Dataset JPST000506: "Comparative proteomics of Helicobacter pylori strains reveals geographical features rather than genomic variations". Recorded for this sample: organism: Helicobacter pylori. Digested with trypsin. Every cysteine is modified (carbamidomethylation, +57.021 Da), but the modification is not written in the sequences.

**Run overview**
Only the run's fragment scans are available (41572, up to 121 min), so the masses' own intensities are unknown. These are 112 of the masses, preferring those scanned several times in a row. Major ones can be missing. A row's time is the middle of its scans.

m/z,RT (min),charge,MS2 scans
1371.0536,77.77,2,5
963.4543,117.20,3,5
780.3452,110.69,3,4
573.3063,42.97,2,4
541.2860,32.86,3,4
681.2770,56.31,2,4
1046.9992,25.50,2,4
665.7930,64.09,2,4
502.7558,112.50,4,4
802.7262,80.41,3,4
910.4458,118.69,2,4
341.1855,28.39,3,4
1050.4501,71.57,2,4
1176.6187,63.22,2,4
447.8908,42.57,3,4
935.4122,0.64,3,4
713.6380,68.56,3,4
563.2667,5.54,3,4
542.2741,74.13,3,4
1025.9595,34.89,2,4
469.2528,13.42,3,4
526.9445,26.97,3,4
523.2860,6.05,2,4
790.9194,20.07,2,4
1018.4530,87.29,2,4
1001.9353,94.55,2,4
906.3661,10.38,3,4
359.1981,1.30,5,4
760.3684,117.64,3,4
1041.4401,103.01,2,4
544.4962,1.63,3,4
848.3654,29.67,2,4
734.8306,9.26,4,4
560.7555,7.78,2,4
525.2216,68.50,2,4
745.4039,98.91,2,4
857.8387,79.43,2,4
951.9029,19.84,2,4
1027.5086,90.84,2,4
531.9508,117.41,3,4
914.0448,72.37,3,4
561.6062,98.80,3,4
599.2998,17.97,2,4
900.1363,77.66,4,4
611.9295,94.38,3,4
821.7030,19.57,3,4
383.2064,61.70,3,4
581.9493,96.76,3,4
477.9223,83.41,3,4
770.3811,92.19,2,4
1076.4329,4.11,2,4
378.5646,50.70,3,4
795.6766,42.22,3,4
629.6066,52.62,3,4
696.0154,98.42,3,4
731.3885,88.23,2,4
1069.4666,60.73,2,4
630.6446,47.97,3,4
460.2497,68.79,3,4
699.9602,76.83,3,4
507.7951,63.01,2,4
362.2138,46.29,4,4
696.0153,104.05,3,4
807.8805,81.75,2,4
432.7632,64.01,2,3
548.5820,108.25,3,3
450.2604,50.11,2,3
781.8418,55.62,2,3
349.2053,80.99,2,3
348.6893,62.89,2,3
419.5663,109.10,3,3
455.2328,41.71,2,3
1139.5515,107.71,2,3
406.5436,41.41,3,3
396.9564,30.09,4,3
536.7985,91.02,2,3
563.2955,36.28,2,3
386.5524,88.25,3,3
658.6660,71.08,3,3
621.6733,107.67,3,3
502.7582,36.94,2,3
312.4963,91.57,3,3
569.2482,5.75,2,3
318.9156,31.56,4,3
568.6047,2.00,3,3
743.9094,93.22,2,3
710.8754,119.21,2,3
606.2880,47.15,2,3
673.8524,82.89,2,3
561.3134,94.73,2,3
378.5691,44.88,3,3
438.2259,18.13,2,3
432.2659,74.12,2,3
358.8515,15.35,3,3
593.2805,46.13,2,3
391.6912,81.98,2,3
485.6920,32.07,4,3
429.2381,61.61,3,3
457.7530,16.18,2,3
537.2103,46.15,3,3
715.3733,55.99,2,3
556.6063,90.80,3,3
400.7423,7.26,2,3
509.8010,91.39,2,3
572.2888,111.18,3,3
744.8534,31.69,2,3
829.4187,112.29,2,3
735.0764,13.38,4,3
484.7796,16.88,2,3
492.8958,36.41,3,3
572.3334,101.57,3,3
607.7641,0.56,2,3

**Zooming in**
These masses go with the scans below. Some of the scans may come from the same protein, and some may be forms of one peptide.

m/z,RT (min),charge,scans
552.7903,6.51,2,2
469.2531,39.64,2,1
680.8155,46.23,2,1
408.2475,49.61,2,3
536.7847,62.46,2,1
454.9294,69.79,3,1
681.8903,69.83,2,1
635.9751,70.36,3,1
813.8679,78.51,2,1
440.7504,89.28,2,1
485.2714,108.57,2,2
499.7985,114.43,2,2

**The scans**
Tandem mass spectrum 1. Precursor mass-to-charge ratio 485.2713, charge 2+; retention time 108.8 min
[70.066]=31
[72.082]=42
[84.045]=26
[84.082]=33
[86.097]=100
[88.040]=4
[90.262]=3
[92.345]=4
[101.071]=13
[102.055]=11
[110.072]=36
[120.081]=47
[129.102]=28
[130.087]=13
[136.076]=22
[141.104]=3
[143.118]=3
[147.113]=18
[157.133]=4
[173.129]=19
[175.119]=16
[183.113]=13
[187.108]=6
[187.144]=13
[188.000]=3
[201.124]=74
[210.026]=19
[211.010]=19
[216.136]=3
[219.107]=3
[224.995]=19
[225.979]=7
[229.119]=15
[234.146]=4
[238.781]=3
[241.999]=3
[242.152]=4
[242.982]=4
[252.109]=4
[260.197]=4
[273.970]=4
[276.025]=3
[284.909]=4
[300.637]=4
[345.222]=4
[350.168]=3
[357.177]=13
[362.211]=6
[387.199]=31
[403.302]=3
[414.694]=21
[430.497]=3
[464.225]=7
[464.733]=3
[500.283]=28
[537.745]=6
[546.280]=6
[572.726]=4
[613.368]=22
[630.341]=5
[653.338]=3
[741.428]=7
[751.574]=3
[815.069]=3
Leading candidate: DIQIIPDR 98%
Protein: UDP-N-acetylglucosamine 1-carboxyvinyltransferase (murA, P56189)
Peaks accounted for:
  70.066 immonium P
  84.045 immonium Q-NH3
  86.097 immonium L/I
  88.040 a1
  101.071 immonium Q
  175.119 y1
  201.124 a2
  229.119 b2
  357.177 b3
  362.211 y6-H2O++
  387.199 y3
  500.283 y4
  613.368 y5
  741.428 y6

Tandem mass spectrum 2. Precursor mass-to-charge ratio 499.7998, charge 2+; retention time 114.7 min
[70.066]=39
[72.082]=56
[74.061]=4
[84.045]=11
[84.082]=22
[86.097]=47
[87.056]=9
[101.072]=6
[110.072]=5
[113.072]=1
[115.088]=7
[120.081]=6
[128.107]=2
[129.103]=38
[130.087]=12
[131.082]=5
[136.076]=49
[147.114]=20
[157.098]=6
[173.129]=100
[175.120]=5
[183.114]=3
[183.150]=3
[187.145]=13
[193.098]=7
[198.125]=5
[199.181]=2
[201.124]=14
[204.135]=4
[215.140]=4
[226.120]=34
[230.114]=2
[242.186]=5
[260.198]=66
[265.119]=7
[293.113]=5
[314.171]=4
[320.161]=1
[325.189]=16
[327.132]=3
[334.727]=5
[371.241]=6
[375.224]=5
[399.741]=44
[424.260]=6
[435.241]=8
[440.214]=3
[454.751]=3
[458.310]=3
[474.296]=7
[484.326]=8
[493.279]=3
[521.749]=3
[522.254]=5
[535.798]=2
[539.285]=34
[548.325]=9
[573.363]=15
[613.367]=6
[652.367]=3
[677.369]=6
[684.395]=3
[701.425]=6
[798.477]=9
Leading candidate: SLPQVVDIK 99%
Protein: UDP-N-acetylglucosamine 1-carboxyvinyltransferase (murA, P56189)
Peaks accounted for:
  70.066 immonium P
  72.082 immonium V
  84.045 immonium Q-NH3
  84.082 immonium K-NH3
  86.097 immonium L/I
  101.072 immonium Q
  129.103 y1-H2O
  130.087 y1-NH3
  147.114 y1
  173.129 a2
  183.114 b2-H2O
  198.125 int. PQ-CO
  201.124 b2
  226.120 int. PQ
  242.186 y2-H2O
  260.198 y2
  314.171 int. VVD
  325.189 int. PQV
  375.224 y3
  399.741 y7++
  424.260 int. PQVV
  474.296 y4
  539.285 int. PQVVD
  573.363 y5
  652.367 int. PQVVDI
  684.395 y6-NH3
  701.425 y6
  798.477 y7
Another precursor seems to contribute: VGYEIIM[+15.9949]R/2 at m/z 498.76, with b2 157.098, y1 175.120, b3 320.161, y3 435.241, y4 548.325, y5 677.369

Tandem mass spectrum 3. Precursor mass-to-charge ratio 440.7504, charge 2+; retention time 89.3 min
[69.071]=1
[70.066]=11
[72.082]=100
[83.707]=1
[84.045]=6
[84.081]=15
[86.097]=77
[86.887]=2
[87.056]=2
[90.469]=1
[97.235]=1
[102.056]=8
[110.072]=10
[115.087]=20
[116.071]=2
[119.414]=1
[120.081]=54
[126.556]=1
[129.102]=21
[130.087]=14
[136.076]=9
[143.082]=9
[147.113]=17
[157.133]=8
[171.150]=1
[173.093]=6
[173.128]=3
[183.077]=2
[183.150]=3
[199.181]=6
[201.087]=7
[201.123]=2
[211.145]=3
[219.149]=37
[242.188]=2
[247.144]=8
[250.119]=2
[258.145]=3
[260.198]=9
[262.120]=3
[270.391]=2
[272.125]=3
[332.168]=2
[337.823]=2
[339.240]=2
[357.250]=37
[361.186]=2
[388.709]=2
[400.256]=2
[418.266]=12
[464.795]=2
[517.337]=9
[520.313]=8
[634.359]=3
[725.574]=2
Leading candidate: VFNYPLK 98%
Protein: Uracil-DNA glycosylase (EC547_03260, A0AB37V003)
Peaks accounted for:
  70.066 immonium P
  72.082 immonium V
  84.081 immonium K-NH3
  86.097 immonium L/I
  87.056 immonium N
  120.081 immonium F
  129.102 y1-H2O
  130.087 y1-NH3
  136.076 immonium Y
  147.113 y1
  183.150 int. PL-CO
  211.145 int. PL
  219.149 a2
  242.188 y2-H2O
  247.144 b2
  260.198 y2
  262.120 int. FN
  339.240 y3-H2O
  357.250 y3
  361.186 b3
  520.313 y4
  634.359 y5

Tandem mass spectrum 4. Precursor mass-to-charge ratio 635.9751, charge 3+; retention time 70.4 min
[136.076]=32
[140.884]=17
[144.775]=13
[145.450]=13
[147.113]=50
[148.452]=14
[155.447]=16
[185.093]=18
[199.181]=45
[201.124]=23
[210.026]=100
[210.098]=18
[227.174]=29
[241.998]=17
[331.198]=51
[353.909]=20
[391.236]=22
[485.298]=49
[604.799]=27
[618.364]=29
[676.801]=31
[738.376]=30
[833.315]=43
Leading candidate: no reliable match

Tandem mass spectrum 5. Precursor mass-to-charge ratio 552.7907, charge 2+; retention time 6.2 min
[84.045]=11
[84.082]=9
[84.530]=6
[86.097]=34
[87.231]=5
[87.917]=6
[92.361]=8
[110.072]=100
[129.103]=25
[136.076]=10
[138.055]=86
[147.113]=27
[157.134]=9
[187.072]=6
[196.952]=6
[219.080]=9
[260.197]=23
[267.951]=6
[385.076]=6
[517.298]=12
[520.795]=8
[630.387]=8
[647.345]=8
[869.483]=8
Leading candidate: AM[+15.9949]QQLGAEIK 99%
Protein: a variant or close relative of UDP-N-acetylglucosamine 1-carboxyvinyltransferase (murA, P56189)
Peaks accounted for:
  84.045 immonium E-H2O
  84.082 immonium K-NH3
  86.097 immonium L/I
  129.103 y1-H2O
  147.113 y1
  219.080 b2
  260.197 y2
  517.298 y5
  520.795 precursor-CH4SO++
  630.387 y6
  869.483 y8-NH3

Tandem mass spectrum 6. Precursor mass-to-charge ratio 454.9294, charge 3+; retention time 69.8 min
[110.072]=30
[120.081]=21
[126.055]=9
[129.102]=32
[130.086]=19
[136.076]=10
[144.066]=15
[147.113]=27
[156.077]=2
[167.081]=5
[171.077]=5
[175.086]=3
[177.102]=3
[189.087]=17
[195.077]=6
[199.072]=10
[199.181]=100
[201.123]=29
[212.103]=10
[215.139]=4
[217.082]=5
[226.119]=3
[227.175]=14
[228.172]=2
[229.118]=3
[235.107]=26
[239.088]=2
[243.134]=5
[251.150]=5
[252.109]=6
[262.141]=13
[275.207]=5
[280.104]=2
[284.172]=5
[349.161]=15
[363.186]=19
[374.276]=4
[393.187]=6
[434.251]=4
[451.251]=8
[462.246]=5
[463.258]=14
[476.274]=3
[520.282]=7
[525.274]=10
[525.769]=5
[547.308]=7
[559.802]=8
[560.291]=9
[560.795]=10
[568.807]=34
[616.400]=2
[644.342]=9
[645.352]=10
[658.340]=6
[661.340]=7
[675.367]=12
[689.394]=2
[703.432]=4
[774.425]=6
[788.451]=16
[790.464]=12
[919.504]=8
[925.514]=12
Leading candidate: IIPNHLQAITDK 50%; IIPNHIQAITDK 50%
The sequence fits with Ile and with Leu.
Protein: UDP-N-acetylglucosamine 1-carboxyvinyltransferase (murA, P56189)
Peaks accounted for, taking the likeliest candidate:
  110.072 immonium H
  129.102 y1-H2O
  130.086 y1-NH3
  147.113 y1
  199.181 a2
  212.103 int. PN
  215.139 int. IT
  227.175 b2
  251.150 int. HL
  252.109 int. NH
  262.141 y2
  349.161 int. PNH
  363.186 y3
  462.246 int. IPNH
  463.258 y8++
  476.274 y4
  520.282 y9++
  547.308 y5
  559.802 y10-H2O++
  560.291 y10-NH3++
  560.795 y10-NH3++ 13C
  568.807 y10++
  658.340 y6-NH3
  661.340 int. PNHLQA
  675.367 y6
  788.451 y7
  925.514 y8
Another precursor seems to contribute: DTDLESSLEVKK/3 at m/z 455.24, with b2 217.082, y2 275.207, y3 374.276, y5 616.400, y6 703.432, y7 790.464, y8 919.504

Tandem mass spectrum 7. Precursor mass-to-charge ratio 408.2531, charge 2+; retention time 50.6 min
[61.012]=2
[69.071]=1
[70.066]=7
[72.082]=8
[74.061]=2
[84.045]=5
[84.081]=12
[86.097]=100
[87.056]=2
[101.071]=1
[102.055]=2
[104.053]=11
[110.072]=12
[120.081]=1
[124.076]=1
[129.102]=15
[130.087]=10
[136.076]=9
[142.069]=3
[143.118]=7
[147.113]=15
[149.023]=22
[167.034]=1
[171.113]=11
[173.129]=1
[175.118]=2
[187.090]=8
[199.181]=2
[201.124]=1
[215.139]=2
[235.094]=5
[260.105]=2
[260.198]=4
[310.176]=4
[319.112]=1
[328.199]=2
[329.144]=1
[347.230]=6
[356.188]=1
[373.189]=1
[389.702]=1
Leading candidate: LGANISLK 95%
Protein: UDP-N-acetylglucosamine 1-carboxyvinyltransferase (murA, P56189)
Peaks accounted for:
  84.081 immonium K-NH3
  86.097 immonium L/I
  87.056 immonium N
  129.102 y1-H2O
  130.087 y1-NH3
  143.118 a2
  147.113 y1
  171.113 b2
  173.129 int. IS-CO
  201.124 int. IS
  260.198 y2
  328.199 a4
  347.230 y3
  356.188 b4

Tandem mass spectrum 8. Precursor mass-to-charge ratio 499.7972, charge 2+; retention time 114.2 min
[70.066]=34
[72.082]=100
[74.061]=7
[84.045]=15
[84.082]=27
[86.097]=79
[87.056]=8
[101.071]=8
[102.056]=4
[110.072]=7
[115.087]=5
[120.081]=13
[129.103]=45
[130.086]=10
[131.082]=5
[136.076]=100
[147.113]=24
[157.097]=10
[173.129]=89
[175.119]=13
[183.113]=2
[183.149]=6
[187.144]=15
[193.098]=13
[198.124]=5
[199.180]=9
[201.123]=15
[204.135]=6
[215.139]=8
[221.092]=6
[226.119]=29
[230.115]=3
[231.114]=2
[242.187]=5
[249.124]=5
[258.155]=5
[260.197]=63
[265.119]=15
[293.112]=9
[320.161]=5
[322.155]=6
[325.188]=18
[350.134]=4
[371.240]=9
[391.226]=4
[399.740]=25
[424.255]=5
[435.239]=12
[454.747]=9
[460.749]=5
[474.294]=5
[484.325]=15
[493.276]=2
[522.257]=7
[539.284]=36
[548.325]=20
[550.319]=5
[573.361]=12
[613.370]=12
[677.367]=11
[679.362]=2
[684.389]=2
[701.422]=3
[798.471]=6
The same precursor as scan 2. The peaks in common include that scan's b2, y1, y2, y4, y5, y6, y7 and y7++.
Leading candidate: SLPQVVDIK 99%
Protein: UDP-N-acetylglucosamine 1-carboxyvinyltransferase (murA, P56189)
Peaks accounted for:
  70.066 immonium P
  72.082 immonium V
  84.045 immonium Q-NH3
  84.082 immonium K-NH3
  86.097 immonium L/I
  101.071 immonium Q
  129.103 y1-H2O
  130.086 y1-NH3
  147.113 y1
  173.129 a2
  183.113 b2-H2O
  198.124 int. PQ-CO
  201.123 b2
  226.119 int. PQ
  242.187 y2-H2O
  260.197 y2
  325.188 int. PQV
  391.226 y7-NH3++
  399.740 y7++
  424.255 int. PQVV
  474.294 y4
  539.284 int. PQVVD
  573.361 y5
  684.389 y6-NH3
  701.422 y6
  798.471 y7
Another precursor seems to contribute: VGYEIIM[+15.9949]R/2 at m/z 498.76, with b2 157.097, y1 175.119, b3 320.161, y2 322.155, y3 435.239, y4 548.325, y5 677.367

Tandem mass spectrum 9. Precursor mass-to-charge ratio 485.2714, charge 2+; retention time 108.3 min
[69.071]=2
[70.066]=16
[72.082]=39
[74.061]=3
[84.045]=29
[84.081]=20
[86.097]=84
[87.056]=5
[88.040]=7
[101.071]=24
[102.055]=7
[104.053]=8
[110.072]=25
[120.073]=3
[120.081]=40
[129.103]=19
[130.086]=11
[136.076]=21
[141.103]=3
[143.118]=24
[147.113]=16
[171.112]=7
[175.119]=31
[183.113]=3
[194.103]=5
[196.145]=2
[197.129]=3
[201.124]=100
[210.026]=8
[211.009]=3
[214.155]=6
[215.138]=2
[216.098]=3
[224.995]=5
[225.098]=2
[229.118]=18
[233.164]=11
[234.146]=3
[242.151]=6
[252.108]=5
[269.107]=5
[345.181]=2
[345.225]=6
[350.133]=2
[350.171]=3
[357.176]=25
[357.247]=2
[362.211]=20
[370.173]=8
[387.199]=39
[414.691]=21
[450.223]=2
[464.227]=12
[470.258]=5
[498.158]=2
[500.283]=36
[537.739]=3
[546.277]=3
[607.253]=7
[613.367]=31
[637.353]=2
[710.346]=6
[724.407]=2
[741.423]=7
Same precursor as scan 1. Recurring here: scan 1's b2, b3, y1, y3, y4, y5 and y6.
Leading candidate: DIQIIPDR 99%
Protein: UDP-N-acetylglucosamine 1-carboxyvinyltransferase (murA, P56189)
Peaks accounted for:
  70.066 immonium P
  84.045 immonium Q-NH3
  86.097 immonium L/I
  88.040 a1
  101.071 immonium Q
  175.119 y1
  201.124 a2
  214.155 int. IQ-CO
  229.118 b2
  242.151 int. IQ
  357.176 b3
  362.211 y6-H2O++
  370.173 y3-NH3
  387.199 y3
  470.258 b4
  500.283 y4
  613.367 y5
  741.423 y6

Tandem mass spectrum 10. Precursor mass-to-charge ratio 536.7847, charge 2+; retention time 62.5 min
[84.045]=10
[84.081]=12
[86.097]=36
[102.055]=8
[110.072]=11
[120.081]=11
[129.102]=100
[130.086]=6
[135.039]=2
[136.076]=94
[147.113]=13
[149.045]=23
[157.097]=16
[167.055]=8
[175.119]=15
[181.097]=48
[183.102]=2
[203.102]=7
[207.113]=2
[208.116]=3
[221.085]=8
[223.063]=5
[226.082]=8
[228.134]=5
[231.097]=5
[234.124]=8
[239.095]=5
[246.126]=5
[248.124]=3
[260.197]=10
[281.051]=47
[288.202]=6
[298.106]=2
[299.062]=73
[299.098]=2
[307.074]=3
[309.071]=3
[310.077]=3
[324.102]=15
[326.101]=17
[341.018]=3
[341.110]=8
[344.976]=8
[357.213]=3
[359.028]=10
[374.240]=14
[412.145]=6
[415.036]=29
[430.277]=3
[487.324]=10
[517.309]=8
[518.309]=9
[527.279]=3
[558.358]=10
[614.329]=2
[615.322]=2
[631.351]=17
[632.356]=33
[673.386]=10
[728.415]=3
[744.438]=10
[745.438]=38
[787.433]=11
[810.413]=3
Leading candidate: GVENDALNLK 99%
Protein: UDP-N-acetylglucosamine 1-carboxyvinyltransferase (murA, P56189)
Peaks accounted for:
  84.045 immonium E-H2O
  84.081 immonium K-NH3
  86.097 immonium L/I
  102.055 immonium E
  129.102 a2
  130.086 y1-NH3
  147.113 y1
  157.097 b2
  260.197 y2
  357.213 y3-NH3
  374.240 y3
  487.324 y4
  558.358 y5
  673.386 y6
  787.433 y7

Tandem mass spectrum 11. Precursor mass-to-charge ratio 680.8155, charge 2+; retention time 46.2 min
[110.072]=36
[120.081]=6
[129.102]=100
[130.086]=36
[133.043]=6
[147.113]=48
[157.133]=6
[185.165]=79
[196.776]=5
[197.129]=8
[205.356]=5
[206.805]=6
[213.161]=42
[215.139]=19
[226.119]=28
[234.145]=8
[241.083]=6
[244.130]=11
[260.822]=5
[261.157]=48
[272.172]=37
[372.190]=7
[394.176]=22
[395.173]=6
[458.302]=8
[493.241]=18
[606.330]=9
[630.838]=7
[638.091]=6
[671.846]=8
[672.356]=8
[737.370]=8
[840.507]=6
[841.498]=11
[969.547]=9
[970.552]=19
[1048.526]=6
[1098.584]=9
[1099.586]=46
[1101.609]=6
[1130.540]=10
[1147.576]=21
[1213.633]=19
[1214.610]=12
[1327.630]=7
Leading candidate: ELEDHMIVCSK 99%
Protein: Prokaryotic metallothionein family protein (B0X69_09025, A0A4Y4T7R6)
Peaks accounted for:
  110.072 immonium H
  129.102 y1-H2O
  130.086 y1-NH3
  133.043 immonium C(cam)
  147.113 y1
  215.139 a2
  234.145 y2
  394.176 y3
  493.241 y4
  606.330 y5
  737.370 y6

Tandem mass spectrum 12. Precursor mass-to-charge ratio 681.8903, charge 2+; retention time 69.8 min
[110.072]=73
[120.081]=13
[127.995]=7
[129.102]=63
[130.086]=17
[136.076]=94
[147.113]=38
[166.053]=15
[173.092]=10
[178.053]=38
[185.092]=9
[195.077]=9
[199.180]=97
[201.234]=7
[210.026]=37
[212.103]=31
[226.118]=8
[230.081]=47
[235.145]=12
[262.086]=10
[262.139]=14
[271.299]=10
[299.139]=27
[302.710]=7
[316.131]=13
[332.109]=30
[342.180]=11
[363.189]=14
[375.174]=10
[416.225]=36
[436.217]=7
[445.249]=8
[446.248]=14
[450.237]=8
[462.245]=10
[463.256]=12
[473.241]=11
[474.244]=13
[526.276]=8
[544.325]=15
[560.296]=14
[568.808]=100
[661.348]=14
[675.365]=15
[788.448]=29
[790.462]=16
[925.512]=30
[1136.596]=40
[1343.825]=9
Leading candidate: IIPNHLQAITDK 50%; IIPNHIQAITDK 50%
The sequence fits with Ile and with Leu.
Protein: UDP-N-acetylglucosamine 1-carboxyvinyltransferase (murA, P56189)
Peaks accounted for, taking the likeliest candidate:
  110.072 immonium H
  129.102 y1-H2O
  130.086 y1-NH3
  147.113 y1
  199.180 a2
  212.103 int. PN
  262.139 y2
  363.189 y3
  462.245 int. IPNH
  463.256 y8++
  560.296 y10-NH3++
  568.808 y10++
  675.365 y6
  788.448 y7
  925.512 y8
  1136.596 y10

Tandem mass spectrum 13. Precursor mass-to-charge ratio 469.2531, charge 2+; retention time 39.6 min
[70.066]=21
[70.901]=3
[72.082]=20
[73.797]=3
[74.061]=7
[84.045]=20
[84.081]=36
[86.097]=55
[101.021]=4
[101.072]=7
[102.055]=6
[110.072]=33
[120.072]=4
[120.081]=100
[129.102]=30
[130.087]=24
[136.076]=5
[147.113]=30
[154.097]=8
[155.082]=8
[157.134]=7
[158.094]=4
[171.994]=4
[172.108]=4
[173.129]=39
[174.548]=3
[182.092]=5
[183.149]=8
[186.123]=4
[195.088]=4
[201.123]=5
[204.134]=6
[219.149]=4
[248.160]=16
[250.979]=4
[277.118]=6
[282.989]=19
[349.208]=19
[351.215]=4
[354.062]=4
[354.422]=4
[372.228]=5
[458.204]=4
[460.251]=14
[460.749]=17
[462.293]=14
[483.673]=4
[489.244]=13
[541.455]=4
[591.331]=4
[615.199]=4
Leading candidate: QAFEITTK 98%
Protein: UDP-N-acetylglucosamine 1-carboxyvinyltransferase (murA, P56189)
Peaks accounted for:
  74.061 immonium T
  84.045 immonium E-H2O
  84.081 immonium K-NH3
  86.097 immonium L/I
  101.072 a1
  102.055 immonium E
  120.081 immonium F
  129.102 y1-H2O
  130.087 y1-NH3
  147.113 y1
  172.108 a2
  182.092 b2-H2O
  248.160 y2
  277.118 int. FE
  349.208 y3
  458.204 b4-H2O
  460.251 precursor-H2O++
  462.293 y4
  591.331 y5

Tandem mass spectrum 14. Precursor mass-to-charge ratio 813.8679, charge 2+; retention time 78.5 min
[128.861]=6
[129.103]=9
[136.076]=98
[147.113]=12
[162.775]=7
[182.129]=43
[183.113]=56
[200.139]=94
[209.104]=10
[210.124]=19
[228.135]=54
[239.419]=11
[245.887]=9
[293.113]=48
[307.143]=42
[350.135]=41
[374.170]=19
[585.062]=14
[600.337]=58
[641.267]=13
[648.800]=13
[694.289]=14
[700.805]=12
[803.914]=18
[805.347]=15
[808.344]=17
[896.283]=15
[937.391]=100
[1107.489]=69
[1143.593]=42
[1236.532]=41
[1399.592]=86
Leading candidate: QVYEGIENCNLCK 99%
Protein: Uracil-DNA glycosylase (EC547_03260, A0AB37V003)
Peaks accounted for:
  129.103 y1-H2O
  136.076 immonium Y
  147.113 y1
  200.139 a2
  210.124 b2-H2O
  228.135 b2
  293.113 int. YE
  307.143 y2
  350.135 int. YEG
  374.170 b3-NH3
  805.347 precursor-NH3++
  808.344 y6
  937.391 y7
  1107.489 y9
  1236.532 y10
  1399.592 y11

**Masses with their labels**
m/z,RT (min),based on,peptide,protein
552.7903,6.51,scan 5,AM[+15.9949]QQLGAEIK,a variant or close relative of murA
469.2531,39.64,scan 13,QAFEITTK,murA
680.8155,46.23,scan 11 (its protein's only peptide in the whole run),ELEDHMIVCSK,Prokaryotic metallothionein family protein (A0A4Y4T7R6) (rests on one peptide)
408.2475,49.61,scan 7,LGANISLK,murA
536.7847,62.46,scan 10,GVENDALNLK,murA
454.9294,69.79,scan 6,IIPNHLQAITDK (I or L uncertain),murA
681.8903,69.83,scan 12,IIPNHLQAITDK (I or L uncertain),murA
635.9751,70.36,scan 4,not assigned,-
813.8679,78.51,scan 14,QVYEGIENCNLCK,Uracil-DNA glycosylase (A0AB37V003)
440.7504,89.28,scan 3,VFNYPLK,Uracil-DNA glycosylase (A0AB37V003)
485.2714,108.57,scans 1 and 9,DIQIIPDR,murA
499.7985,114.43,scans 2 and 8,SLPQVVDIK,murA

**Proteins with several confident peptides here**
- Scans 1, 2, 5, 6, 7, 8, 9, 10, 12 and 13: 7 peptides of UDP-N-acetylglucosamine 1-carboxyvinyltransferase (murA, P56189) or of its close relatives.
- Scans 3 and 14: 2 peptides of Uracil-DNA glycosylase (EC547_03260, A0AB37V003). These scans cover residues 25-37 and 86-92 of its 196 residues.